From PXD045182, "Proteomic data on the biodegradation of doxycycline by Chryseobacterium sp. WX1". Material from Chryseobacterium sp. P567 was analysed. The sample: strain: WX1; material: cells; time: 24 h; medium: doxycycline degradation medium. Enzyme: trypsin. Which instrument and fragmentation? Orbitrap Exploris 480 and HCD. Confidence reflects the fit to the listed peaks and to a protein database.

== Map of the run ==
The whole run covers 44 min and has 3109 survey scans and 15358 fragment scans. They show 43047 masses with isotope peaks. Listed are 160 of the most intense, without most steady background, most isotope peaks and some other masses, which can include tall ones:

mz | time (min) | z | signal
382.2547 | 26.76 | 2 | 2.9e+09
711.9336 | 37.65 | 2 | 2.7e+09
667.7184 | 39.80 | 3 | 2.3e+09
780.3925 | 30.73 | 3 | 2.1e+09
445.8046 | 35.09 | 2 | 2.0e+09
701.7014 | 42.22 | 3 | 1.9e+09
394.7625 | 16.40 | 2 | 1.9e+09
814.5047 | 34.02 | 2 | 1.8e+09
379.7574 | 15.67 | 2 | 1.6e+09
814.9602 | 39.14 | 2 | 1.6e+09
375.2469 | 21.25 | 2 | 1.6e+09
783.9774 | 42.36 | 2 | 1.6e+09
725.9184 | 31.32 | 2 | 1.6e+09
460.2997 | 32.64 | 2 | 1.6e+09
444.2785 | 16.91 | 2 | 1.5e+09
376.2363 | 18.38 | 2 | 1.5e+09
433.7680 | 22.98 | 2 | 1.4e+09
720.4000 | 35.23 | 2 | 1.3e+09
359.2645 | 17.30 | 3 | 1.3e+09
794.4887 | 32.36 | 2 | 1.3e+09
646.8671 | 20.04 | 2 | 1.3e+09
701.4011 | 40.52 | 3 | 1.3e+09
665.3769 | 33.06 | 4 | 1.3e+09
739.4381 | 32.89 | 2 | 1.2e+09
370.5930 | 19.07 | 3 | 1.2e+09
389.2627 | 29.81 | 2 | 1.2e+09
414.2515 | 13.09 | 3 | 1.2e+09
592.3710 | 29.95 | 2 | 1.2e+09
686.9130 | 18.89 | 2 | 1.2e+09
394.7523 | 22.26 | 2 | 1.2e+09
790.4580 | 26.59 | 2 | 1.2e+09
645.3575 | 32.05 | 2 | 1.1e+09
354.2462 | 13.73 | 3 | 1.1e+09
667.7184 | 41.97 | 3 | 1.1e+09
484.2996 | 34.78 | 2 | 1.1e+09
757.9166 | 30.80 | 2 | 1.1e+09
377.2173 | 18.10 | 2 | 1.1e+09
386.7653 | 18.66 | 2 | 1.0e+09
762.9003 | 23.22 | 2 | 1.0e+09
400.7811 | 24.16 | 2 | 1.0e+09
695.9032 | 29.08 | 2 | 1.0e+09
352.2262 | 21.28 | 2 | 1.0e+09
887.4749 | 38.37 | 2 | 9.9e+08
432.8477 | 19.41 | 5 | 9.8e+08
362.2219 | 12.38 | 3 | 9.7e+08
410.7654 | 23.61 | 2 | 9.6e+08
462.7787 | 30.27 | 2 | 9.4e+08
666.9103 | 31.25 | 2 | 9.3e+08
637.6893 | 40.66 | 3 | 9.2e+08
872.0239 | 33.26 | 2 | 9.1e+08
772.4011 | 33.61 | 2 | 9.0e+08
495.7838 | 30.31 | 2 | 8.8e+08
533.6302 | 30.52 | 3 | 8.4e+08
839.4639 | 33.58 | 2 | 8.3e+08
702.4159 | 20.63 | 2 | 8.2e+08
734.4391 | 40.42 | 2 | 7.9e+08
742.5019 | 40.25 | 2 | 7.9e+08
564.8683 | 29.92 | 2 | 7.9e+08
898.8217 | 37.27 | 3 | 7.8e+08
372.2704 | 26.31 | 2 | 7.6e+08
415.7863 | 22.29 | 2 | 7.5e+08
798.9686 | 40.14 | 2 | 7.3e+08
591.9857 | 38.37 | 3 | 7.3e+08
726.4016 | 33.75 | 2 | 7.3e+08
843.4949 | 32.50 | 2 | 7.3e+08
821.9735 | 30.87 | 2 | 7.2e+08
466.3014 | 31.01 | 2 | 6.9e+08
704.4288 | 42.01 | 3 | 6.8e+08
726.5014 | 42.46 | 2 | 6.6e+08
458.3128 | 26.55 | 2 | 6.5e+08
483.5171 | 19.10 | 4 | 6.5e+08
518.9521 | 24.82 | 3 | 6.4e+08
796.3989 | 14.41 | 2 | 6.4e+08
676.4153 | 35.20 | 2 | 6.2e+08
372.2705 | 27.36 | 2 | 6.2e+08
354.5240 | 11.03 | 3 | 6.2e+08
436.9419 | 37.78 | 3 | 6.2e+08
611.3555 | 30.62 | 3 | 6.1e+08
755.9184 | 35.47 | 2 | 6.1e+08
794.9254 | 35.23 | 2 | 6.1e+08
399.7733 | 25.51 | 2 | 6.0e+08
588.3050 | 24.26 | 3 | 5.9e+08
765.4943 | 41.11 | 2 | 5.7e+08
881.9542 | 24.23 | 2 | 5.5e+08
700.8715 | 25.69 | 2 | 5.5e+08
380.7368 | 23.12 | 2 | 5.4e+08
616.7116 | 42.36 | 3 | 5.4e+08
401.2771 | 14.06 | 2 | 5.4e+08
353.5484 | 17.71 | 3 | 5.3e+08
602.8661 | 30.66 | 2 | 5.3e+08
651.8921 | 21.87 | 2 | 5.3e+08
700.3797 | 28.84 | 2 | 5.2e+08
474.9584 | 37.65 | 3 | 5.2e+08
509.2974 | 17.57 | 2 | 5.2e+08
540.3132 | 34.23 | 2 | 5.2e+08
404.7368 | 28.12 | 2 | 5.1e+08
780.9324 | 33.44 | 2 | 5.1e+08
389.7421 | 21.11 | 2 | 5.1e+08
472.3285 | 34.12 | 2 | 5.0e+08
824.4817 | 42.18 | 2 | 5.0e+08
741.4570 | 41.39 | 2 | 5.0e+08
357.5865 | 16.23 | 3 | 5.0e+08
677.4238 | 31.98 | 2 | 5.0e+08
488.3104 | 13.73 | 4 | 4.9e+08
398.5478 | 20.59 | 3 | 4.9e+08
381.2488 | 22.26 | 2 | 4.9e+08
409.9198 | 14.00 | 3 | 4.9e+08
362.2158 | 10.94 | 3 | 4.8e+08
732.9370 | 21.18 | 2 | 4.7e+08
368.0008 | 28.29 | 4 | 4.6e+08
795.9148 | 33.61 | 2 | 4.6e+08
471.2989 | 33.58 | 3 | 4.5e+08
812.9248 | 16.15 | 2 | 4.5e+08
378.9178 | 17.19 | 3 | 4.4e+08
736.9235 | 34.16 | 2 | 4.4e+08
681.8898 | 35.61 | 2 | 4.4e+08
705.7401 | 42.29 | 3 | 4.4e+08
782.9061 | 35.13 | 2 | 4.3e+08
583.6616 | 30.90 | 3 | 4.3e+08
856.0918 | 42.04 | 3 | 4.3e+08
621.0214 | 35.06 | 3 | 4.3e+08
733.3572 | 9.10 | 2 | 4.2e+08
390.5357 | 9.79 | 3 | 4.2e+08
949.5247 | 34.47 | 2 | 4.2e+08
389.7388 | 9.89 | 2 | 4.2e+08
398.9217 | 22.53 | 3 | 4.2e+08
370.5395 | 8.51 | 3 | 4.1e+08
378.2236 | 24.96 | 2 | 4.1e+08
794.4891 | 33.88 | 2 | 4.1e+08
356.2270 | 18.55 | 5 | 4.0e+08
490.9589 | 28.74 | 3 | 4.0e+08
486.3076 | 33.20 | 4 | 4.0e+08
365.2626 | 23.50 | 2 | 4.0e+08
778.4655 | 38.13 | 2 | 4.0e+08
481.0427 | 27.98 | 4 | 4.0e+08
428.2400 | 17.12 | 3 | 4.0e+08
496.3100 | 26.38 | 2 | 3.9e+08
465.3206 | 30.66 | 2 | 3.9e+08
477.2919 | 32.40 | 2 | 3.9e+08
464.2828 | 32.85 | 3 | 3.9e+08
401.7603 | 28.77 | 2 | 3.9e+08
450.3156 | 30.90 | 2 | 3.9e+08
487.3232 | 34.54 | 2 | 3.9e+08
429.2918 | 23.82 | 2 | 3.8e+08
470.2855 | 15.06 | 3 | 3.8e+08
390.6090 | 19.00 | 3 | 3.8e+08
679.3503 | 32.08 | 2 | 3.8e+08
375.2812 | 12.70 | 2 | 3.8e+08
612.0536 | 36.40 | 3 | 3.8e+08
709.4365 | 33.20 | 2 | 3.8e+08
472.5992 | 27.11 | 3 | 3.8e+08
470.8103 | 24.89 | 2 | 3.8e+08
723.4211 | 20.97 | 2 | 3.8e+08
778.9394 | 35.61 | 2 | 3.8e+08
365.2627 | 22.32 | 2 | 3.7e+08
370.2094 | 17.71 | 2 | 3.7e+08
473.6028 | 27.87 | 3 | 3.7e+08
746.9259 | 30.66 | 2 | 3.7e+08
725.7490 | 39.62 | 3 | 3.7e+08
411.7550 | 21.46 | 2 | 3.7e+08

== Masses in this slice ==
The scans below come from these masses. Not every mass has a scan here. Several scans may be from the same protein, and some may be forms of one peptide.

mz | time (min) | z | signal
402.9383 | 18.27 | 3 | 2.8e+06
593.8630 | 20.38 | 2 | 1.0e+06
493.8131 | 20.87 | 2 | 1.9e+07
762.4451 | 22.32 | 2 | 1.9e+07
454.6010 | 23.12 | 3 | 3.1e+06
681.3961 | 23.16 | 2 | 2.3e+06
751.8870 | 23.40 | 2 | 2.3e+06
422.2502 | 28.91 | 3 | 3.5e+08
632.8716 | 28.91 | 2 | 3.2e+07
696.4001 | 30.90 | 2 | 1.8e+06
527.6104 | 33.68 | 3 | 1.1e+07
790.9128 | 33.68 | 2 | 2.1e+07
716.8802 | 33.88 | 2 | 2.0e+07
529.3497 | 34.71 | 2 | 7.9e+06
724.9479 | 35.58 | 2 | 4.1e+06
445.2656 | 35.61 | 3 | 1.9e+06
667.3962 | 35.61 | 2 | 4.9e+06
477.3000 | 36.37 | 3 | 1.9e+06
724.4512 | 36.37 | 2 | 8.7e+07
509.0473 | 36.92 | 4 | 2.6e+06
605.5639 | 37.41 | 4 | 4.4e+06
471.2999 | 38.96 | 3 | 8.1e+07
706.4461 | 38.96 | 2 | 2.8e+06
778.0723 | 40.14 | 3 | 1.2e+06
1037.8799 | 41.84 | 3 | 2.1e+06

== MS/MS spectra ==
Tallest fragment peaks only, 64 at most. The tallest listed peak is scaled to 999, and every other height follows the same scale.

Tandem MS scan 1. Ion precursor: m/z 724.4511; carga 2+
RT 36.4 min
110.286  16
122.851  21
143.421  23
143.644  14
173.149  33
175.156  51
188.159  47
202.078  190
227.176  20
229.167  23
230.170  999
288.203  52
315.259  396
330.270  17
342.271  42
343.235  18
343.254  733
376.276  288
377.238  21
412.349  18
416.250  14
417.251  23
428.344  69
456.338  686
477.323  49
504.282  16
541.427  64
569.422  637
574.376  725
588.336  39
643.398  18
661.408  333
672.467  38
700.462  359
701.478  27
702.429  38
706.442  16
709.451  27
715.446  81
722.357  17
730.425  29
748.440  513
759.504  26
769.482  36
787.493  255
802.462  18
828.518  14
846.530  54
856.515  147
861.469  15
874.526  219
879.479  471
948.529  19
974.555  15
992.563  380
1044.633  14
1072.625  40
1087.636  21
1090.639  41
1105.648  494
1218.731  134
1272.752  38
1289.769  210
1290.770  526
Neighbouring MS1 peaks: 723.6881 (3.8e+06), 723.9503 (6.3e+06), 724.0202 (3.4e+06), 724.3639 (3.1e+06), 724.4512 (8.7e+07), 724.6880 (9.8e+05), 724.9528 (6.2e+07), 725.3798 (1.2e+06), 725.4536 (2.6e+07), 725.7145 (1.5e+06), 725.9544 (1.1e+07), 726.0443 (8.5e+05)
Explained peaks: 376.276 -> y1; 477.323 -> y2; 574.376 -> y3; 661.408 -> y4; 748.440 -> y5; 879.479 -> y6; 992.563 -> y7; 1105.648 -> y8; 343.254 -> b1; 456.338 -> b2; 569.422 -> b3; 700.462 -> b4; 787.493 -> b5; 874.526 -> b6; 1072.625 -> b8; 643.398 -> y4-H2O; 730.425 -> y5-H2O; 861.469 -> y6-H2O; 974.555 -> y7-H2O; 1087.636 -> y8-H2O; 769.482 -> b5-H2O; 856.515 -> b6-H2O; 315.259 -> a1; 428.344 -> a2; 541.427 -> a3; 672.467 -> a4; 759.504 -> a5; 846.530 -> a6; 1044.633 -> a8; 715.446 -> precursor-H2O^2; 227.176 -> internal LL; 230.170 -> cleaved tag
Peptide call: [TMT6plex]-ILLMSSPTK[TMT6plex]
Conf.: 99%
Lower-ranked matches: none in contention
From: N-acetylmuramoyl-L-alanine amidase (EU348_12515, A0A411DU74, Chryseobacterium indologenes)

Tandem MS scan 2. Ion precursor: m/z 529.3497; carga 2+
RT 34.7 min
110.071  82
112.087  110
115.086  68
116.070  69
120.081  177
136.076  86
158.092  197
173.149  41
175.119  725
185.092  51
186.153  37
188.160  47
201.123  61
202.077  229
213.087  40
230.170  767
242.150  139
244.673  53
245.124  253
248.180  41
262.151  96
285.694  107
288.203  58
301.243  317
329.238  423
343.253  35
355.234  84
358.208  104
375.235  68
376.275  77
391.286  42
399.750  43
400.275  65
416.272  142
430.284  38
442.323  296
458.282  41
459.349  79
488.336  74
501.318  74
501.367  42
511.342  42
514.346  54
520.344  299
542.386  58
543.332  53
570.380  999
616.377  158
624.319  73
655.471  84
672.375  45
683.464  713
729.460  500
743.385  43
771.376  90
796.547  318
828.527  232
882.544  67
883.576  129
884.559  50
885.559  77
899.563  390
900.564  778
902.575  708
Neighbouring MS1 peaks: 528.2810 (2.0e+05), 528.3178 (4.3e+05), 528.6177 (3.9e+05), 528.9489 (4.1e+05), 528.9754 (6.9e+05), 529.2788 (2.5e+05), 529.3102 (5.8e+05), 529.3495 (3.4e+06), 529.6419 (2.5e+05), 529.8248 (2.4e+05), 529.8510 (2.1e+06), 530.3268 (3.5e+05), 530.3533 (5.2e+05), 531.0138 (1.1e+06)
Explained peaks: 175.119 -> y1; 262.151 -> y2; 375.235 -> y3; 616.377 -> y5; 729.460 -> y6; 329.238 -> b1; 442.323 -> b2; 570.380 -> b3; 683.464 -> b4; 796.547 -> b5; 883.576 -> b6; 158.092 -> y1-NH3; 245.124 -> y2-NH3; 358.208 -> y3-NH3; 301.243 -> a1; 542.386 -> a3; 655.471 -> a4; 520.344 -> precursor-H2O^2; 201.123 -> internal LS; 242.150 -> internal LQ; 355.234 -> internal LQI; 112.087 -> R-NH3 immonium; 230.170 -> cleaved tag
Peptide call: [TMT6plex]-VLQILSR
Conf.: 95%
Lower-ranked matches: none in contention
From: Chaperone protein ClpB (clpB, A0AAJ1R5T1, Chryseobacterium gambrini)

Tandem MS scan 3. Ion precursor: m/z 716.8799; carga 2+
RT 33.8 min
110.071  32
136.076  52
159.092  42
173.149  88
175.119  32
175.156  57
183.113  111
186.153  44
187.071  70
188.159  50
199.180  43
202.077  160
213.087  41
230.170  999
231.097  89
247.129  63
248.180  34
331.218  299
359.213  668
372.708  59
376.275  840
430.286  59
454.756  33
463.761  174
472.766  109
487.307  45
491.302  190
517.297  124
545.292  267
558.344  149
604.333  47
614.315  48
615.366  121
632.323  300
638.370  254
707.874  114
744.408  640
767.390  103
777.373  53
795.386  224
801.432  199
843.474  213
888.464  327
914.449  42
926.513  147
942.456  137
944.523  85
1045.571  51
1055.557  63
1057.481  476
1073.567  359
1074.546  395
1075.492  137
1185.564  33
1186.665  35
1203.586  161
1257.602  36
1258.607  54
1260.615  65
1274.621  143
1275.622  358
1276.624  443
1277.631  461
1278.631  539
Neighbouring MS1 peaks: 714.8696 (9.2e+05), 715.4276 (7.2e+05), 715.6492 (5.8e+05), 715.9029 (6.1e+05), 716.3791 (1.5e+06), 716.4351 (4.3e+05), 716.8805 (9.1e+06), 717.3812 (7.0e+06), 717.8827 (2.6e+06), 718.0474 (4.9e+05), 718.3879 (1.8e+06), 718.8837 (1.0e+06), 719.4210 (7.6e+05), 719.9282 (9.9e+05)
Explained peaks: 376.275 -> y1; 491.302 -> y2; 638.370 -> y3; 801.432 -> y4; 888.464 -> y5; 1074.546 -> y6; 359.213 -> b1; 545.292 -> b2; 632.323 -> b3; 795.386 -> b4; 942.456 -> b5; 1057.481 -> b6; 614.315 -> b3-H2O; 777.373 -> b4-H2O; 331.218 -> a1; 517.297 -> a2; 604.333 -> a3; 767.390 -> a4; 707.874 -> precursor-H2O^2; 136.076 -> Y immonium; 159.092 -> W immonium; 230.170 -> cleaved tag
Peptide call: [TMT6plex]-EWSYFDK[TMT6plex]
Conf.: 99%
Lower-ranked matches: none in contention
From: Toxin-antitoxin system YwqK family antitoxin (EU348_18820, A0A411DRZ7, Chryseobacterium indologenes)

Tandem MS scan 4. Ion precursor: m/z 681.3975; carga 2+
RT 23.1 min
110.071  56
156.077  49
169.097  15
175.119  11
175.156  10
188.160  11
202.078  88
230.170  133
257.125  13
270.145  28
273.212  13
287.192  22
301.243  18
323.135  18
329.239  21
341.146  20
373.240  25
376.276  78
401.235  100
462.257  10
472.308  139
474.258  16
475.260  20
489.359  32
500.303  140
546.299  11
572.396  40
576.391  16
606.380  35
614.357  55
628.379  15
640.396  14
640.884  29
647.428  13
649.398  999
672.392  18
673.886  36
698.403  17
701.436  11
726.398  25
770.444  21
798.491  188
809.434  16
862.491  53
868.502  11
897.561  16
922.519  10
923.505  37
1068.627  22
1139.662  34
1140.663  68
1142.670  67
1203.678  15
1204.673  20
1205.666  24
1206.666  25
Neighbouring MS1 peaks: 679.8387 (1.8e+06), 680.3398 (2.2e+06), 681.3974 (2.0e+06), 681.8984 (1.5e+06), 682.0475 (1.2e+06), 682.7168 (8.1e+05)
Explained peaks: 376.276 -> y1; 489.359 -> y2; 862.491 -> y5; 287.192 -> b1; 401.235 -> b2; 500.303 -> b3; 726.398 -> b5; 572.396 -> y3-CH4SO; 701.436 -> y4-CH4SO; 798.491 -> y5-CH4SO; 897.561 -> y6-CH4SO; 809.434 -> b6-CH4SO; 922.519 -> b7-CH4SO; 373.240 -> a2; 472.308 -> a3; 698.403 -> a5; 649.398 -> precursor-CH4SO^2; 672.392 -> precursor-H2O^2; 230.170 -> cleaved tag
Peptide call: [TMT6plex]-GNVPEM[Oxidation]LK[TMT6plex]
Conf.: 99%
Lower-ranked matches: none in contention
From: ATP-dependent Clp protease ATP-binding subunit (EU348_11715, A0A411DN71, Chryseobacterium indologenes)

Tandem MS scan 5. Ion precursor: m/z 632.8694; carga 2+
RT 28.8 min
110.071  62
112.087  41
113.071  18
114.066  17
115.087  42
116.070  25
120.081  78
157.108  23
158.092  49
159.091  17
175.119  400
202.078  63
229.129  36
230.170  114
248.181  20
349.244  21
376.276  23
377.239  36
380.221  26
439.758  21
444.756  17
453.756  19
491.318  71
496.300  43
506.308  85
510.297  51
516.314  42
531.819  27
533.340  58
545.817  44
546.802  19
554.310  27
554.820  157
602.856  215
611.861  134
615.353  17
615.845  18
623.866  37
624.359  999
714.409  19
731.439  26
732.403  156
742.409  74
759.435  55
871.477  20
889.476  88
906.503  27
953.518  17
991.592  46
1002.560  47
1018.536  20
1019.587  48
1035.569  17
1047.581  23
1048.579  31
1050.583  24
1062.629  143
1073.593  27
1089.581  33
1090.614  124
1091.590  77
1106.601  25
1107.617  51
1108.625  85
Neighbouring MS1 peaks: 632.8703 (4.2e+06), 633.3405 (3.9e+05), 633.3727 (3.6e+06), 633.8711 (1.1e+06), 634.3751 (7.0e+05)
Explained peaks: 175.119 -> y1; 506.308 -> y4; 732.403 -> y6; 444.756 -> y7^2; 377.239 -> b1; 533.340 -> b2; 759.435 -> b4; 380.221 -> b4^2; 906.503 -> b5; 453.756 -> b5^2; 1019.587 -> b6; 510.297 -> b6^2; 545.817 -> b7^2; 157.108 -> y1-H2O; 158.092 -> y1-NH3; 229.129 -> y2-NH3; 871.477 -> y7-NH3; 516.314 -> b2-NH3; 742.409 -> b4-NH3; 889.476 -> b5-NH3; 1002.560 -> b6-NH3; 1073.593 -> b7-NH3; 349.244 -> a1; 731.439 -> a4; 991.592 -> a6; 623.866 -> precursor-H2O^2; 624.359 -> precursor-NH3^2; 112.087 -> R-NH3 immonium; 120.081 -> F immonium; 230.170 -> cleaved tag
Peptide call: [TMT6plex]-FRPEFLAR
Conf.: 98%
Lower-ranked matches: none in contention
From: ATP-dependent Clp protease ATP-binding subunit (EU348_11715, A0A411DN71, Chryseobacterium indologenes)

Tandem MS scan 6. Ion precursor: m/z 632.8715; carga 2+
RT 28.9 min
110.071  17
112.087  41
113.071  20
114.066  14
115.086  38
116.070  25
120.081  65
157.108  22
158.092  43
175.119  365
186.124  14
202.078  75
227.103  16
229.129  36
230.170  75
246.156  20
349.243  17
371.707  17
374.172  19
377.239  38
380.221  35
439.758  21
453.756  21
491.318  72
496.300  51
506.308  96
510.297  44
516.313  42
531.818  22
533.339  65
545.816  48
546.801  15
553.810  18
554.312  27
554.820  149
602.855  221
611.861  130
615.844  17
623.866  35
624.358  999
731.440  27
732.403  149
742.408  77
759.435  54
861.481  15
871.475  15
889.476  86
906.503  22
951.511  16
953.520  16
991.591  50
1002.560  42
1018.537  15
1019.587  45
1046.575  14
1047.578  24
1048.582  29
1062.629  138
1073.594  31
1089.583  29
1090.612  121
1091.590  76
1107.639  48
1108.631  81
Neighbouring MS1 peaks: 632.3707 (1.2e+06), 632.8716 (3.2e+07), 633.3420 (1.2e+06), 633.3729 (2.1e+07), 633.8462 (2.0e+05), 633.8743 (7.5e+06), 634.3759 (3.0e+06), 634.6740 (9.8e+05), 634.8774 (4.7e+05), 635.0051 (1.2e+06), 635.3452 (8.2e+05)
Same precursor as scan 5 and at about the same time. Recurring here: that scan's b5, b5^2, b6, b6^2, b7^2, y1, y4 and y6.
Explained peaks: 175.119 -> y1; 246.156 -> y2; 506.308 -> y4; 732.403 -> y6; 377.239 -> b1; 533.339 -> b2; 759.435 -> b4; 380.221 -> b4^2; 906.503 -> b5; 453.756 -> b5^2; 1019.587 -> b6; 510.297 -> b6^2; 545.816 -> b7^2; 157.108 -> y1-H2O; 158.092 -> y1-NH3; 229.129 -> y2-NH3; 871.475 -> y7-NH3; 516.313 -> b2-NH3; 742.408 -> b4-NH3; 371.707 -> b4-NH3^2; 889.476 -> b5-NH3; 1002.560 -> b6-NH3; 1073.594 -> b7-NH3; 349.243 -> a1; 731.440 -> a4; 991.591 -> a6; 623.866 -> precursor-H2O^2; 624.358 -> precursor-NH3^2; 227.103 -> internal PE; 374.172 -> internal PEF; 112.087 -> R-NH3 immonium; 120.081 -> F immonium; 230.170 -> cleaved tag
Peptide call: [TMT6plex]-FRPEFLAR
Conf.: 98%
Lower-ranked matches: none in contention
From: ATP-dependent Clp protease ATP-binding subunit (EU348_11715, A0A411DN71, Chryseobacterium indologenes)

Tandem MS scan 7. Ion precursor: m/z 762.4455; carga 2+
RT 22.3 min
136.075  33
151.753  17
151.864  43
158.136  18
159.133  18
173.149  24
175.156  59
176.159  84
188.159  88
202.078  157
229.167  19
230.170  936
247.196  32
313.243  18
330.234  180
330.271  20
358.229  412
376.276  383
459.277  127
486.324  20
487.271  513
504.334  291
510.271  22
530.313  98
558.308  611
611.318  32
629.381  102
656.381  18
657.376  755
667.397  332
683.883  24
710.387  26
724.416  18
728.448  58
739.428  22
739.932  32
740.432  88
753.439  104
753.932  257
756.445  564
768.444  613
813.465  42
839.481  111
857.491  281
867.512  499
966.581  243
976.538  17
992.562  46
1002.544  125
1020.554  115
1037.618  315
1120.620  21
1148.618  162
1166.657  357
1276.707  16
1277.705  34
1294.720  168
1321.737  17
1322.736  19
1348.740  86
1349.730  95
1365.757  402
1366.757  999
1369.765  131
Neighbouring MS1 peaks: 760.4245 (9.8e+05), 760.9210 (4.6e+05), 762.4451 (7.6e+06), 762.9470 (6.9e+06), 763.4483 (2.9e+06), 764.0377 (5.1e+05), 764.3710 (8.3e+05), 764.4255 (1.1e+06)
Explained peaks: 376.276 -> y1; 504.334 -> y2; 667.397 -> y3; 768.444 -> y4; 867.512 -> y5; 966.581 -> y6; 1037.618 -> y7; 1166.657 -> y8; 358.229 -> b1; 487.271 -> b2; 558.308 -> b3; 657.376 -> b4; 756.445 -> b5; 857.491 -> b6; 1020.554 -> b7; 1148.618 -> b8; 486.324 -> y2-H2O; 839.481 -> b6-H2O; 1002.544 -> b7-H2O; 330.234 -> a1; 459.277 -> a2; 530.313 -> a3; 629.381 -> a4; 728.448 -> a5; 992.562 -> a7; 1120.620 -> a8; 753.439 -> precursor-H2O^2; 753.932 -> precursor-NH3^2; 136.075 -> Y immonium; 230.170 -> cleaved tag
Peptide call: [TMT6plex]-QEAVVTYQK[TMT6plex]
Conf.: 99%
Lower-ranked matches: none in contention
From: TonB-dependent receptor (EU348_13165, A0A411DP26, Chryseobacterium indologenes)

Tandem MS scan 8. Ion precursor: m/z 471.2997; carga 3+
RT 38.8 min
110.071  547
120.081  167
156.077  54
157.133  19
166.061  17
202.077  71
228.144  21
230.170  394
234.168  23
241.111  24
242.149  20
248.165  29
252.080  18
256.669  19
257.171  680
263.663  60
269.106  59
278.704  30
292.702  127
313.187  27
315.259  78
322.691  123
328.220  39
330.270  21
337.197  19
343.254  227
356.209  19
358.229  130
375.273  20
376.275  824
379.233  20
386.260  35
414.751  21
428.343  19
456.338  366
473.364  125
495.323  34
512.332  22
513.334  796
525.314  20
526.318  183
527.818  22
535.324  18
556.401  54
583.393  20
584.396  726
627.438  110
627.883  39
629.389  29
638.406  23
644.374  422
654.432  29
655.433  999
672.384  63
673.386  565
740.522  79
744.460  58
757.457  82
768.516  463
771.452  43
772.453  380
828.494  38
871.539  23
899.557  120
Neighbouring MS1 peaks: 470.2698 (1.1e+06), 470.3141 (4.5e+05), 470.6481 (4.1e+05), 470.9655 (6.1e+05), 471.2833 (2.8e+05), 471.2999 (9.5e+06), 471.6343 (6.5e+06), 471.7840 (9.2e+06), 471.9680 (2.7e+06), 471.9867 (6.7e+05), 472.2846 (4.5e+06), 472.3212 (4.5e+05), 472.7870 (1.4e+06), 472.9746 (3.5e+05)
Explained peaks: 376.275 -> y1; 513.334 -> y2; 257.171 -> y2^2; 644.374 -> y3; 322.691 -> y3^2; 757.457 -> y4; 379.233 -> y4^2; 828.494 -> y5; 414.751 -> y5^2; 535.324 -> y7^2; 343.254 -> b1; 456.338 -> b2; 584.396 -> b3; 655.433 -> b4; 768.516 -> b5; 899.557 -> b6; 495.323 -> y2-H2O; 638.406 -> b4-NH3; 315.259 -> a1; 428.343 -> a2; 556.401 -> a3; 627.438 -> a4; 740.522 -> a5; 241.111 -> internal MH-CO; 242.149 -> internal LQ; 269.106 -> internal MH; 313.187 -> internal LQA; 110.071 -> H immonium; 230.170 -> cleaved tag
Peptide call: [TMT6plex]-ILQALMHK[TMT6plex]
Conf.: 99%
Lower-ranked matches: none in contention
From: ATP-dependent Clp protease ATP-binding subunit (EU348_11715, A0A411DN71, Chryseobacterium indologenes)

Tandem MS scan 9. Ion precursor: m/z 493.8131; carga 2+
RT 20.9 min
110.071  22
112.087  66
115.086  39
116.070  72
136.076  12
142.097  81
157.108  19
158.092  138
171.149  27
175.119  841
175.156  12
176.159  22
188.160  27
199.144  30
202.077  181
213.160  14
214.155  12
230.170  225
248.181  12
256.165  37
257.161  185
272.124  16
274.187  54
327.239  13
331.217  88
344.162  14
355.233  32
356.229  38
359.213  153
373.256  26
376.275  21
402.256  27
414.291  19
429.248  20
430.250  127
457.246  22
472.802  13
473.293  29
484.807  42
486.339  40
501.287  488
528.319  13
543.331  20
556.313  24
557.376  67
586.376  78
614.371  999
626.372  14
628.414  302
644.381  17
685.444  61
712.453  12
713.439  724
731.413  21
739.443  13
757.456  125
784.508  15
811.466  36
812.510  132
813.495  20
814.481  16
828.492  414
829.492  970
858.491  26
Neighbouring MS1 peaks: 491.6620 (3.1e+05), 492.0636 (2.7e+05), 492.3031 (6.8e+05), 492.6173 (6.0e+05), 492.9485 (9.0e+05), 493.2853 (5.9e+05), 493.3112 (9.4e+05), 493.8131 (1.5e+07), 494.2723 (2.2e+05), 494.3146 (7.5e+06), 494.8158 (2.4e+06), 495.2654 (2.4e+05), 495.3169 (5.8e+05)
Explained peaks: 175.119 -> y1; 274.187 -> y2; 373.256 -> y3; 486.339 -> y4; 557.376 -> y5; 628.414 -> y6; 359.213 -> b1; 430.250 -> b2; 501.287 -> b3; 614.371 -> b4; 713.439 -> b5; 812.510 -> b6; 157.108 -> y1-H2O; 158.092 -> y1-NH3; 257.161 -> y2-NH3; 356.229 -> y3-NH3; 331.217 -> a1; 402.256 -> a2; 473.293 -> a3; 586.376 -> a4; 685.444 -> a5; 784.508 -> a6; 484.807 -> precursor-H2O^2; 171.149 -> internal VV-CO; 199.144 -> internal VV; 213.160 -> internal LV; 256.165 -> internal AAL; 355.233 -> internal AALV; 112.087 -> R-NH3 immonium; 230.170 -> cleaved tag
Peptide call: [TMT6plex]-EAALVVR
Conf.: 99%
Lower-ranked matches: none in contention
From: Transcriptional regulator MntR (EU348_11175, A0A411DMW8, Chryseobacterium indologenes)

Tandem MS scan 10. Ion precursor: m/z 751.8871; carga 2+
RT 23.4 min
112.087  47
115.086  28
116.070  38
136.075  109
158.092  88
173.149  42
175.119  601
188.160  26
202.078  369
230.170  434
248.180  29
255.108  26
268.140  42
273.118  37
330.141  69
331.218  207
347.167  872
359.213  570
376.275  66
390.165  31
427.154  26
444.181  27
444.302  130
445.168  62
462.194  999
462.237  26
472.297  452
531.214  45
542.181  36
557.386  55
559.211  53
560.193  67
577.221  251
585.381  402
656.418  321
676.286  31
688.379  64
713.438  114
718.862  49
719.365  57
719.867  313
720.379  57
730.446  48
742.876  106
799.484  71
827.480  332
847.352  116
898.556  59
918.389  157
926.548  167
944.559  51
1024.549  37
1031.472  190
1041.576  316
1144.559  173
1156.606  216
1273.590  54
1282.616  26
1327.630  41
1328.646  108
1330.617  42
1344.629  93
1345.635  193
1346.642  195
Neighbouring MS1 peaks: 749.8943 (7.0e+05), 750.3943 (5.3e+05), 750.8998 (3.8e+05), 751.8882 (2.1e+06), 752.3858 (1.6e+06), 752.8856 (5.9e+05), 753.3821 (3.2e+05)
Explained peaks: 175.119 -> y1; 347.167 -> y3; 462.194 -> y4; 577.221 -> y5; 676.286 -> y6; 847.352 -> y8; 918.389 -> y9; 1031.472 -> y10; 1144.559 -> y11; 359.213 -> b1; 472.297 -> b2; 585.381 -> b3; 656.418 -> b4; 713.438 -> b5; 827.480 -> b6; 926.548 -> b7; 1041.576 -> b8; 1156.606 -> b9; 1328.646 -> b11; 158.092 -> y1-NH3; 273.118 -> y2-NH3; 330.141 -> y3-NH3; 444.181 -> y4-H2O; 445.168 -> y4-NH3; 559.211 -> y5-H2O; 560.193 -> y5-NH3; 1024.549 -> b8-NH3; 331.218 -> a1; 444.302 -> a2; 557.386 -> a3; 799.484 -> a6; 898.556 -> a7; 742.876 -> precursor-H2O^2; 112.087 -> R-NH3 immonium; 230.170 -> cleaved tag
Peptide call: [TMT6plex]-EILAGNVN[Deamidated]DGDR
Conf.: 99%
Lower-ranked matches: none in contention
From: a variant or close relative of Chaperone protein ClpB (clpB, A0AAJ1R5T1, Chryseobacterium gambrini)

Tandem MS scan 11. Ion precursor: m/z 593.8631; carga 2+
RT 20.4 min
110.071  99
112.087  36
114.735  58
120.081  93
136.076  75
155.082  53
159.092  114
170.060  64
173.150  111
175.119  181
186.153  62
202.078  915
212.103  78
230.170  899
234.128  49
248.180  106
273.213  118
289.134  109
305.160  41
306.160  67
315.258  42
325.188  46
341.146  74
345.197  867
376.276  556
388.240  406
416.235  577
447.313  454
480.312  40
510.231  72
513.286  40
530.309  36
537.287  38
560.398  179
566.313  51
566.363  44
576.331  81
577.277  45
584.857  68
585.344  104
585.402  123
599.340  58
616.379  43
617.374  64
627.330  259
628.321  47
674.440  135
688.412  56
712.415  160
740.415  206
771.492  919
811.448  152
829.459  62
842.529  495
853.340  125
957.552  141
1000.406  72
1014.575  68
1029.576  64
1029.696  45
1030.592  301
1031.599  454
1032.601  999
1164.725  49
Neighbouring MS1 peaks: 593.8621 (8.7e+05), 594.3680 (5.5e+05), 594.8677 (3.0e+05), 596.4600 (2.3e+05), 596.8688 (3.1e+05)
Explained peaks: 376.276 -> y1; 447.313 -> y2; 560.398 -> y3; 674.440 -> y4; 771.492 -> y5; 842.529 -> y6; 345.197 -> b1; 416.235 -> b2; 513.286 -> b3; 627.330 -> b4; 740.415 -> b5; 811.448 -> b6; 388.240 -> a2; 712.415 -> a5; 584.857 -> precursor-H2O^2; 212.103 -> internal PN; 325.188 -> internal PNI; 230.170 -> cleaved tag
Peptide call: [TMT6plex]-DAPNIAK[TMT6plex]
Conf.: 99%
Lower-ranked matches: none in contention
From: Chaperone protein ClpB (clpB, A0AAJ1R5T1, Chryseobacterium gambrini)

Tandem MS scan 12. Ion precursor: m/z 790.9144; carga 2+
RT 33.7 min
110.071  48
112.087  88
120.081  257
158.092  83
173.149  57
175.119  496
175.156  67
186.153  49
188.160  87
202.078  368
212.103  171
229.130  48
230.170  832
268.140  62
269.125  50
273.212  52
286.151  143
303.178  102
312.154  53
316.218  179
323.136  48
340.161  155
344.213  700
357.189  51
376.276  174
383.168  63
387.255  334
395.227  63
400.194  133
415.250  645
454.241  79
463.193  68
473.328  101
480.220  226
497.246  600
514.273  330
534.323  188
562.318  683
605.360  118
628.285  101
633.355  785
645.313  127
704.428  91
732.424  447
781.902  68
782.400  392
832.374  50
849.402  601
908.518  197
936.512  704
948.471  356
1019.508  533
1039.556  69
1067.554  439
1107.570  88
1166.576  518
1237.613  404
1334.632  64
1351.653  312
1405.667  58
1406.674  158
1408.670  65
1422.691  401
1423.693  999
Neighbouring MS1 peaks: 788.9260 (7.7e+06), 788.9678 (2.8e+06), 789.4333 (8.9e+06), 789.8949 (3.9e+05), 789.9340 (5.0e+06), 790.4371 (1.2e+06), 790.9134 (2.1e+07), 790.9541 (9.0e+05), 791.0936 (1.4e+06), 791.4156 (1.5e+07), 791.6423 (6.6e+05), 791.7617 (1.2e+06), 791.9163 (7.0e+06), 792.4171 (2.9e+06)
Explained peaks: 175.119 -> y1; 303.178 -> y2; 514.273 -> y4; 645.313 -> y5; 849.402 -> y7; 948.471 -> y8; 1019.508 -> y9; 1166.576 -> y10; 1237.613 -> y11; 344.213 -> b1; 415.250 -> b2; 562.318 -> b3; 633.355 -> b4; 732.424 -> b5; 936.512 -> b7; 1067.554 -> b8; 158.092 -> y1-NH3; 286.151 -> y2-NH3; 400.194 -> y3-NH3; 497.246 -> y4-NH3; 628.285 -> y5-NH3; 832.374 -> y7-NH3; 316.218 -> a1; 387.255 -> a2; 534.323 -> a3; 605.360 -> a4; 704.428 -> a5; 908.518 -> a7; 1039.556 -> a8; 781.902 -> precursor-H2O^2; 782.400 -> precursor-NH3^2; 212.103 -> internal PN; 340.161 -> internal PNQ; 112.087 -> R-NH3 immonium; 120.081 -> F immonium; 230.170 -> cleaved tag
Peptide call: [TMT6plex]-NAFAVGFMPNQR
Conf.: 99%
Lower-ranked matches: none in contention
From: N-acetylmuramoyl-L-alanine amidase (EU348_12515, A0A411DU74, Chryseobacterium indologenes)

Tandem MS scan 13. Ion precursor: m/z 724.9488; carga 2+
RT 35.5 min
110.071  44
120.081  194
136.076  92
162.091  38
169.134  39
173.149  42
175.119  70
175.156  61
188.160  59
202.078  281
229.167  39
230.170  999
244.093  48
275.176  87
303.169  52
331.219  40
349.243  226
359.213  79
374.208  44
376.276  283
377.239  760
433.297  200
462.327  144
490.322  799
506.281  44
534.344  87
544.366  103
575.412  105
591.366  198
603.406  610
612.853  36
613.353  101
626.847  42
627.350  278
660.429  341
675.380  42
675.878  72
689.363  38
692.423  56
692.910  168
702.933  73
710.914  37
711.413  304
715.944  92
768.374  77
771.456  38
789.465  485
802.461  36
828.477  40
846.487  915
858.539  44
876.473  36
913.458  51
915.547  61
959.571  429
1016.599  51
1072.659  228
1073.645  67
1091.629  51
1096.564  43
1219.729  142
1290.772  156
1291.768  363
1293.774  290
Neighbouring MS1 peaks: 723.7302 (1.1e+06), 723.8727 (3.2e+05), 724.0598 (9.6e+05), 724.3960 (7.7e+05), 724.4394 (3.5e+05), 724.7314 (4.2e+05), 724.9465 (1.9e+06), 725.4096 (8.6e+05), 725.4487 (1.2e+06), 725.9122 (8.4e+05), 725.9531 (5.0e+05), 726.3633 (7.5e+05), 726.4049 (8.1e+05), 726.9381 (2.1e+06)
Explained peaks: 376.276 -> y1; 433.297 -> y2; 534.344 -> y3; 591.366 -> y4; 789.465 -> y6; 846.487 -> y7; 959.571 -> y8; 1072.659 -> y9; 377.239 -> b1; 490.322 -> b2; 603.406 -> b3; 660.429 -> b4; 915.547 -> b7; 1016.599 -> b8; 675.380 -> y5-NH3; 771.456 -> y6-H2O; 828.477 -> y7-H2O; 349.243 -> a1; 462.327 -> a2; 575.412 -> a3; 715.944 -> precursor-H2O^2; 120.081 -> F immonium; 230.170 -> cleaved tag
Peptide call: [TMT6plex]-FLLGPTGTGK[TMT6plex]
Conf.: 99%
Lower-ranked matches: none in contention
From: ATP-dependent Clp protease ATP-binding subunit (EU348_11715, A0A411DN71, Chryseobacterium indologenes)

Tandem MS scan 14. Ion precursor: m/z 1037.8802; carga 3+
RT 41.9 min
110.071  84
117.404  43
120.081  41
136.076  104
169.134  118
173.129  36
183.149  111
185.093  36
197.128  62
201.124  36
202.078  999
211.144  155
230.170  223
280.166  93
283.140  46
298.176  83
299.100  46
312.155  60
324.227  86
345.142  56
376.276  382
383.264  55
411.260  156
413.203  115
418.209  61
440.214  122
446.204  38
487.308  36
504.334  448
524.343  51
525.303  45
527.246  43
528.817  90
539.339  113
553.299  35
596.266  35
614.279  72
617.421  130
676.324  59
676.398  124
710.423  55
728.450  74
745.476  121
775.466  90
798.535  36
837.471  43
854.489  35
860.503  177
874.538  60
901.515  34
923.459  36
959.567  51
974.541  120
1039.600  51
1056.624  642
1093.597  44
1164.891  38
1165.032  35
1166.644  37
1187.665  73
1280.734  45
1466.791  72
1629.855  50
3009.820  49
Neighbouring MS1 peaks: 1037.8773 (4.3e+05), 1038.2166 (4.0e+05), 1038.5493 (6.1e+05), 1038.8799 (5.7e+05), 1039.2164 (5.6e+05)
Explained peaks: 376.276 -> y1; 504.334 -> y2; 617.421 -> y3; 745.476 -> y4; 860.503 -> y5; 959.567 -> y6; 1056.624 -> y7; 528.817 -> y7^2; 1187.665 -> y8; 201.124 -> b2; 298.176 -> b3; 411.260 -> b4; 524.343 -> b5; 710.423 -> b6; 487.308 -> y2-NH3; 728.450 -> y4-NH3; 1039.600 -> y7-NH3; 280.166 -> b3-H2O; 173.129 -> a2; 383.264 -> a4; 169.134 -> internal PV-CO; 183.149 -> internal PI-CO; 185.093 -> internal SP; 197.128 -> internal PV; 211.144 -> internal PI; 312.155 -> internal PVD; 324.227 -> internal PIL; 345.142 -> internal SEQ; 413.203 -> internal PSID; 440.214 -> internal PVDQ; 527.246 -> internal PSIDN; 553.299 -> internal PVDQI; 614.279 -> internal PSIDNS; 230.170 -> cleaved tag
Peptide call: ISPILWGSLSEQPSIDNSMPVDQIQK[TMT6plex]
Conf.: 99%
Lower-ranked matches: none in contention
From: ATP-dependent Clp protease ATP-binding subunit (EU348_11715, A0A411DN71, Chryseobacterium indologenes)

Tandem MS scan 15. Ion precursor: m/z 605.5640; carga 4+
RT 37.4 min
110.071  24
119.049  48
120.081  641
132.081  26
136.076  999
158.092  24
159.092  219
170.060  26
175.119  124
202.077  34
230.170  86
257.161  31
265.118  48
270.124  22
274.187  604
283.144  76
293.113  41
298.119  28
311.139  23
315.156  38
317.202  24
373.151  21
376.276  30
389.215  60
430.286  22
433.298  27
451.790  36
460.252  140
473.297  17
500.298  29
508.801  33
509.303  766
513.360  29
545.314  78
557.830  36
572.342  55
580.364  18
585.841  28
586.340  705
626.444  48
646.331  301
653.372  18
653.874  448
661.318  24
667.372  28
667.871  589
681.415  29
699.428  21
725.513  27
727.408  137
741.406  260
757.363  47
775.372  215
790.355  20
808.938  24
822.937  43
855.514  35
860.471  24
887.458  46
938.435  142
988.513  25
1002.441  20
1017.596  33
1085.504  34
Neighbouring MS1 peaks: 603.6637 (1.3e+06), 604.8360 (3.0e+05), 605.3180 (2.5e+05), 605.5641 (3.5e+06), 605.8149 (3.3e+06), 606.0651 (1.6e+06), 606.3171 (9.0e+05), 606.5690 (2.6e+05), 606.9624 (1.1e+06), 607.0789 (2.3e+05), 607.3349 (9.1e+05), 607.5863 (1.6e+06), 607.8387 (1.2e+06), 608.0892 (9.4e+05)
Explained peaks: 175.119 -> y1; 274.187 -> y2; 389.215 -> y3; 460.252 -> y4; 646.331 -> y5; 775.372 -> y6; 938.435 -> y7; 1085.504 -> y8; 317.202 -> b1; 430.286 -> b2; 545.314 -> b3; 451.790 -> b4^2; 1017.596 -> b5; 509.303 -> b5^2; 557.830 -> b6^2; 586.340 -> b7^2; 667.871 -> b8^2; 741.406 -> b9^2; 822.937 -> b10^2; 887.458 -> b11^2; 158.092 -> y1-NH3; 257.161 -> y2-NH3; 315.156 -> y5-NH3^2; 757.363 -> y6-H2O; 500.298 -> b5-H2O^2; 265.118 -> internal YE-CO; 283.144 -> internal YF-CO; 293.113 -> internal YE; 311.139 -> internal YF; 373.151 -> internal WAD; 120.081 -> F immonium; 136.076 -> Y immonium; 159.092 -> W immonium; 230.170 -> cleaved tag
Peptide call: [TMT6plex]-SIDK[TMT6plex]DPGYFYEWADVR
Conf.: 99%
Lower-ranked matches: none in contention
From: ATP-dependent Clp protease ATP-binding subunit (EU348_11715, A0A411DN71, Chryseobacterium indologenes)

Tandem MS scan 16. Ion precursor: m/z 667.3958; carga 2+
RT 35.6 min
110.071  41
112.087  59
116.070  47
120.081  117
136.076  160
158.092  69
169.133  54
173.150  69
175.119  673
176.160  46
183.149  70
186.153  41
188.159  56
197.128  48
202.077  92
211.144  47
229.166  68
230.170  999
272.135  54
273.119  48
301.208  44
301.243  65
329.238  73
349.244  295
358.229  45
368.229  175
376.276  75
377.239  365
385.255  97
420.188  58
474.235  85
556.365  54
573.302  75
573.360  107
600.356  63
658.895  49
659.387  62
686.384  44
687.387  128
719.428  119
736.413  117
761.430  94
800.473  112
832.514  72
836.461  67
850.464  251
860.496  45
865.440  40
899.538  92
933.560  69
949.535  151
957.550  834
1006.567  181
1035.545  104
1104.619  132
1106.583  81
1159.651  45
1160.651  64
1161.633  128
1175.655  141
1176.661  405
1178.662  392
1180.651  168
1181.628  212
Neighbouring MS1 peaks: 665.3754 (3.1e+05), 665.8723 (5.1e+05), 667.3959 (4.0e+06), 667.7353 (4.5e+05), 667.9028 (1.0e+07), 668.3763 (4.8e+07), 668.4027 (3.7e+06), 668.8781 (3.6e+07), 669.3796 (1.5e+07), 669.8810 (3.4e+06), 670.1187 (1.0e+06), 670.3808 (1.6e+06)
Explained peaks: 175.119 -> y1; 385.255 -> y3; 761.430 -> y6; 860.496 -> y7; 957.550 -> y8; 377.239 -> b1; 573.360 -> b3; 850.464 -> b5; 949.535 -> b6; 158.092 -> y1-NH3; 368.229 -> y3-NH3; 349.244 -> a1; 169.133 -> internal PV-CO; 183.149 -> internal PI-CO; 197.128 -> internal PV; 211.144 -> internal PI; 474.235 -> internal PVYN; 573.302 -> internal PVYNV; 112.087 -> R-NH3 immonium; 120.081 -> F immonium; 136.076 -> Y immonium; 230.170 -> cleaved tag
Peptide call: [TMT6plex]-FPVYNVPIR
Conf.: 99%
Lower-ranked matches: none in contention
From: TonB-dependent receptor (EU348_05590, A0A411DJZ5, Chryseobacterium indologenes)

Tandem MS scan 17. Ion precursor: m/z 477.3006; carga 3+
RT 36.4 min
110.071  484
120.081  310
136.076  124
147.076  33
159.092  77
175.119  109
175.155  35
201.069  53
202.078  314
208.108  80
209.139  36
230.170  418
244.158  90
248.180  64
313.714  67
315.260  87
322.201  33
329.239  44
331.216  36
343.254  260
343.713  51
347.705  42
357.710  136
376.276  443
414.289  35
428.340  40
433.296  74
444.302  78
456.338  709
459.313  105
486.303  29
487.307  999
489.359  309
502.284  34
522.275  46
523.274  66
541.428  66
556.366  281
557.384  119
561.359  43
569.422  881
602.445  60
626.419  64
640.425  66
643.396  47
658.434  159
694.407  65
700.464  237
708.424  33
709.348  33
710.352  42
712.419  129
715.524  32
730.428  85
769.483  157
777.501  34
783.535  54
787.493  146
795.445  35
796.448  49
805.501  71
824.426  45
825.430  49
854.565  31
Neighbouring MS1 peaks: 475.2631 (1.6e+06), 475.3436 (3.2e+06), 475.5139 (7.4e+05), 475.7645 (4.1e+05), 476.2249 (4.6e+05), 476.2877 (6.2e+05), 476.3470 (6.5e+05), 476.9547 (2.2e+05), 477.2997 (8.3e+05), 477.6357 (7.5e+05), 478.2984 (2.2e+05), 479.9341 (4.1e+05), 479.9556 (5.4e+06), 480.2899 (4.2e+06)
Against scan 1, this peptide measures about 18.01 Da lighter. Recurring here: scan 1's b1, b2, b3, b4, b5 and y1. Moved by the same mass: that scan's y2 to 459.313, y3 to 556.366, y4 to 643.396, y5 to 730.428.
Explained peaks: 376.276 -> y1; 459.313 -> y2; 556.366 -> y3; 643.396 -> y4; 322.201 -> y4^2; 730.428 -> y5; 343.254 -> b1; 456.338 -> b2; 569.422 -> b3; 700.464 -> b4; 787.493 -> b5; 712.419 -> y5-H2O; 769.483 -> b5-H2O; 315.260 -> a1; 428.340 -> a2; 541.428 -> a3; 230.170 -> cleaved tag
Peptide call: [TMT6plex]-ILLMSSPT[Dehydrated]K[TMT6plex]
Conf.: 90%
Lower-ranked matches: none in contention
From: N-acetylmuramoyl-L-alanine amidase (EU348_12515, A0A411DU74, Chryseobacterium indologenes)

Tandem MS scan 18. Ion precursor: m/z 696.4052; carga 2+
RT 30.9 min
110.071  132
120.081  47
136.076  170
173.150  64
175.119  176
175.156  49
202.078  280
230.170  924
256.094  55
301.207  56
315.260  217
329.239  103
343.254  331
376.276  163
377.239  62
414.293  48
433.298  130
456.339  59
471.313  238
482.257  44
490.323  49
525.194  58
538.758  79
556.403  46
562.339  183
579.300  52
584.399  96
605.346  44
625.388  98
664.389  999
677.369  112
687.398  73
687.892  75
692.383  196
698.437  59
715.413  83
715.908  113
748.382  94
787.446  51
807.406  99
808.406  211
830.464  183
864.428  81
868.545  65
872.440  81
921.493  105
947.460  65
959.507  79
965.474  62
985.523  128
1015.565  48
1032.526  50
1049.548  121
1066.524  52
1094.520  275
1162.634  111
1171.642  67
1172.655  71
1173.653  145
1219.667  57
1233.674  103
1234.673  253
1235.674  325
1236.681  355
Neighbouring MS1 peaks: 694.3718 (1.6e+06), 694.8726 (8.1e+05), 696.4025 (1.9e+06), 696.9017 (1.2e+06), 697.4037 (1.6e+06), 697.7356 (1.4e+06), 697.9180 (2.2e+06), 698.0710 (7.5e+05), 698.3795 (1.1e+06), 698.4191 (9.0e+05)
Explained peaks: 376.276 -> y1; 433.298 -> y2; 562.339 -> y3; 677.369 -> y4; 808.406 -> y5; 921.493 -> y6; 1049.548 -> y7; 343.254 -> b1; 471.313 -> b2; 584.399 -> b3; 830.464 -> b5; 959.507 -> b6; 1032.526 -> y7-NH3; 315.260 -> a1; 556.403 -> a3; 687.398 -> precursor-H2O^2; 687.892 -> precursor-NH3^2; 230.170 -> cleaved tag
Peptide call: [TMT6plex]-LQIMDEGK[TMT6plex]
Conf.: 99%
Lower-ranked matches: none in contention
From: ATP-dependent Clp protease ATP-binding subunit (EU348_11715, A0A411DN71, Chryseobacterium indologenes)

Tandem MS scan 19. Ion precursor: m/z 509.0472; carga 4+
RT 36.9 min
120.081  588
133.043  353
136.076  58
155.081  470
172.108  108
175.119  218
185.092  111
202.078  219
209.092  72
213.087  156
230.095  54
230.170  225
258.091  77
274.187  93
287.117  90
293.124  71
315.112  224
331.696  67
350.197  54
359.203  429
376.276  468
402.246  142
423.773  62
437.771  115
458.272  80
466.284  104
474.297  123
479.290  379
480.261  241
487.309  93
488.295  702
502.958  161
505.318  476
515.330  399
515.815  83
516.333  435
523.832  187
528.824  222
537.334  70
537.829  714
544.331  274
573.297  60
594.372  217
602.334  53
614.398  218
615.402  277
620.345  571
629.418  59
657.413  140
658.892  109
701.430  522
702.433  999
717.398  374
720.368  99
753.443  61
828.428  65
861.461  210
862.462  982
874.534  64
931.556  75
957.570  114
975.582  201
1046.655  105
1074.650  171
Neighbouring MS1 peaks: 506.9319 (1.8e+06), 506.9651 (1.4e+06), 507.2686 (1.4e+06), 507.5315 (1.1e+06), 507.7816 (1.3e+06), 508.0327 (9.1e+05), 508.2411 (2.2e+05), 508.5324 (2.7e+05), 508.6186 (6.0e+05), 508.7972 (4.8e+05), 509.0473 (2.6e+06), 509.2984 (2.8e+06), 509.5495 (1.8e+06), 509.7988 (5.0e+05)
Explained peaks: 376.276 -> y1; 505.318 -> y2; 620.345 -> y3; 717.398 -> y4; 359.203 -> y4^2; 480.261 -> y6^2; 331.696 -> b3^2; 874.534 -> b5; 437.771 -> b5^2; 975.582 -> b6; 488.295 -> b6^2; 1074.650 -> b7; 537.829 -> b7^2; 594.372 -> b8^2; 658.892 -> b9^2; 487.309 -> y2-H2O; 602.334 -> y3-H2O; 350.197 -> y4-H2O^2; 828.428 -> y5-H2O; 515.330 -> b2-H2O; 957.570 -> b6-H2O; 479.290 -> b6-H2O^2; 528.824 -> b7-H2O^2; 1046.655 -> a7; 185.092 -> internal PD-CO; 213.087 -> internal PD; 120.081 -> F immonium; 230.170 -> cleaved tag
Peptide call: [TMT6plex]-RFEVLTVLEPDEK[TMT6plex]
Conf.: 99%
Lower-ranked matches: none in contention
From: ATP-dependent Clp protease ATP-binding subunit (EU348_11715, A0A411DN71, Chryseobacterium indologenes)

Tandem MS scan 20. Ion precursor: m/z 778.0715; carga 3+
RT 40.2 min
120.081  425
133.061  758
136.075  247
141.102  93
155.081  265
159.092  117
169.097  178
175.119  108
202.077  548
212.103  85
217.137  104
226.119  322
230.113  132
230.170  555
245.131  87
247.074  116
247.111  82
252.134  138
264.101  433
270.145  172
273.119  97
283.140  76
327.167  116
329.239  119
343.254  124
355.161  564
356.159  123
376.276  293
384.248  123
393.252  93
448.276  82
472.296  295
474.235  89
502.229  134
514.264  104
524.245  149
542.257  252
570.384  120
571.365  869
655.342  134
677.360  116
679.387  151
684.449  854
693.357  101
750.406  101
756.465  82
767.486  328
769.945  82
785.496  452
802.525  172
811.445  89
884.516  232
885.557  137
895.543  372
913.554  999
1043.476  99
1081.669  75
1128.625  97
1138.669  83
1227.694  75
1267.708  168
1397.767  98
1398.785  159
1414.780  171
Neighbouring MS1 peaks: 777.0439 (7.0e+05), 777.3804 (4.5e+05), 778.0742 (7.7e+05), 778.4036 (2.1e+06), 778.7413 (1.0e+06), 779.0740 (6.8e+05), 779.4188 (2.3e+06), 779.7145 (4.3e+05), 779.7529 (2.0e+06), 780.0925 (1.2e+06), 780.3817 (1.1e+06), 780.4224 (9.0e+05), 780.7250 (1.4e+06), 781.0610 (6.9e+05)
Explained peaks: 133.061 -> y1; 264.101 -> y2; 343.254 -> b1; 472.296 -> b2; 571.365 -> b3; 684.449 -> b4; 785.496 -> b5; 913.554 -> b6; 1138.669 -> b9; 1267.708 -> b10; 1414.780 -> b11; 247.074 -> y2-NH3; 767.486 -> b5-H2O; 895.543 -> b6-H2O; 885.557 -> a6; 141.102 -> internal PA-CO; 155.081 -> internal PG; 169.097 -> internal PA; 212.103 -> internal TQ-H2O; 217.137 -> internal IM-CO; 226.119 -> internal QP; 230.113 -> internal TQ; 245.131 -> internal IM; 252.134 -> internal PAT-H2O; 270.145 -> internal PAT; 273.119 -> internal SGGA; 283.140 -> internal QPG; 327.167 -> internal TQP; 355.161 -> internal PGAE; 502.229 -> internal PGAEF; 120.081 -> F immonium; 230.170 -> cleaved tag
Peptide call: [TMT6plex]-IEVITQPGAEFPATSGGAIMN
Conf.: 99%
Lower-ranked matches: none in contention
From: TonB-dependent receptor (EU348_13165, A0A411DP26, Chryseobacterium indologenes)

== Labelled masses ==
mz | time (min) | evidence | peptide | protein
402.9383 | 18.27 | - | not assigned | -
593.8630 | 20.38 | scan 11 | [TMT6plex]-DAPNIAK[TMT6plex] | clpB
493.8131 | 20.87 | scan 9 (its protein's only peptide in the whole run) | [TMT6plex]-EAALVVR | Transcriptional regulator MntR (A0A411DMW8) (rests on one peptide)
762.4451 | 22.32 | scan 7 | [TMT6plex]-QEAVVTYQK[TMT6plex] | TonB-dependent receptor (A0A411DP26)
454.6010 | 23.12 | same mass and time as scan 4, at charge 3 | [TMT6plex]-GNVPEM[Oxidation]LK[TMT6plex] | ATP-dependent Clp protease ATP-binding subunit (A0A411DN71)
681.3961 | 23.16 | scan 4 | [TMT6plex]-GNVPEM[Oxidation]LK[TMT6plex] | ATP-dependent Clp protease ATP-binding subunit (A0A411DN71)
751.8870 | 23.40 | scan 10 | [TMT6plex]-EILAGNVN[Deamidated]DGDR | a variant or close relative of clpB
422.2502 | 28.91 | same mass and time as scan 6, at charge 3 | [TMT6plex]-FRPEFLAR | ATP-dependent Clp protease ATP-binding subunit (A0A411DN71)
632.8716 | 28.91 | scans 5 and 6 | [TMT6plex]-FRPEFLAR | ATP-dependent Clp protease ATP-binding subunit (A0A411DN71)
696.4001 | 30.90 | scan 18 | [TMT6plex]-LQIMDEGK[TMT6plex] | ATP-dependent Clp protease ATP-binding subunit (A0A411DN71)
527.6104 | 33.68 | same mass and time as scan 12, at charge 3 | [TMT6plex]-NAFAVGFMPNQR | N-acetylmuramoyl-L-alanine amidase (A0A411DU74)
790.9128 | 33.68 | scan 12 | [TMT6plex]-NAFAVGFMPNQR | N-acetylmuramoyl-L-alanine amidase (A0A411DU74)
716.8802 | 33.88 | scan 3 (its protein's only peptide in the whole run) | [TMT6plex]-EWSYFDK[TMT6plex] | Toxin-antitoxin system YwqK family antitoxin (A0A411DRZ7) (rests on one peptide)
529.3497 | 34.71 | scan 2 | [TMT6plex]-VLQILSR | clpB
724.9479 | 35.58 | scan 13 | [TMT6plex]-FLLGPTGTGK[TMT6plex] | ATP-dependent Clp protease ATP-binding subunit (A0A411DN71)
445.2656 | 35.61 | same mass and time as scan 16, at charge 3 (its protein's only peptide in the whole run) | [TMT6plex]-FPVYNVPIR | TonB-dependent receptor (A0A411DJZ5) (rests on one peptide)
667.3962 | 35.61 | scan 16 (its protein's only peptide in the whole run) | [TMT6plex]-FPVYNVPIR | TonB-dependent receptor (A0A411DJZ5) (rests on one peptide)
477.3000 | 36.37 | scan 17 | [TMT6plex]-ILLMSSPT[Dehydrated]K[TMT6plex] | N-acetylmuramoyl-L-alanine amidase (A0A411DU74)
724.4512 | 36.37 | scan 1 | [TMT6plex]-ILLMSSPTK[TMT6plex] | N-acetylmuramoyl-L-alanine amidase (A0A411DU74)
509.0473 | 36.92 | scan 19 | [TMT6plex]-RFEVLTVLEPDEK[TMT6plex] | ATP-dependent Clp protease ATP-binding subunit (A0A411DN71)
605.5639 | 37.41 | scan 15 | [TMT6plex]-SIDK[TMT6plex]DPGYFYEWADVR | ATP-dependent Clp protease ATP-binding subunit (A0A411DN71)
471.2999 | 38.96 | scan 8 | [TMT6plex]-ILQALMHK[TMT6plex] | ATP-dependent Clp protease ATP-binding subunit (A0A411DN71)
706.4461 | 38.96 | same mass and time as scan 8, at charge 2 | [TMT6plex]-ILQALMHK[TMT6plex] | ATP-dependent Clp protease ATP-binding subunit (A0A411DN71)
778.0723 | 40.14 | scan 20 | [TMT6plex]-IEVITQPGAEFPATSGGAIMN | TonB-dependent receptor (A0A411DP26)
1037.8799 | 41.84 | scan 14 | ISPILWGSLSEQPSIDNSMPVDQIQK[TMT6plex] | ATP-dependent Clp protease ATP-binding subunit (A0A411DN71)

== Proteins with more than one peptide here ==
- Scans 1, 12 and 17: 2 peptides of N-acetylmuramoyl-L-alanine amidase (EU348_12515, A0A411DU74, Chryseobacterium indologenes). These scans cover residues 272-280 and 330-341 of its 414 residues.
- Scans 2, 10 and 11: 3 peptides of Chaperone protein ClpB (clpB, A0AAJ1R5T1, Chryseobacterium gambrini) or of its close relatives.
- Scans 4, 5, 6, 8, 13, 14, 15, 18 and 19: 8 peptides of ATP-dependent Clp protease ATP-binding subunit (EU348_11715, A0A411DN71, Chryseobacterium indologenes). These scans cover residues 34-41, 51-66, 238-245, 341-353, 457-482, 573-582, 662-669 and 721-728 of its 832 residues.
- Scans 7 and 20: 2 peptides of TonB-dependent receptor (EU348_13165, A0A411DP26, Chryseobacterium indologenes). These scans cover residues 120-140 and 283-291 of its 741 residues.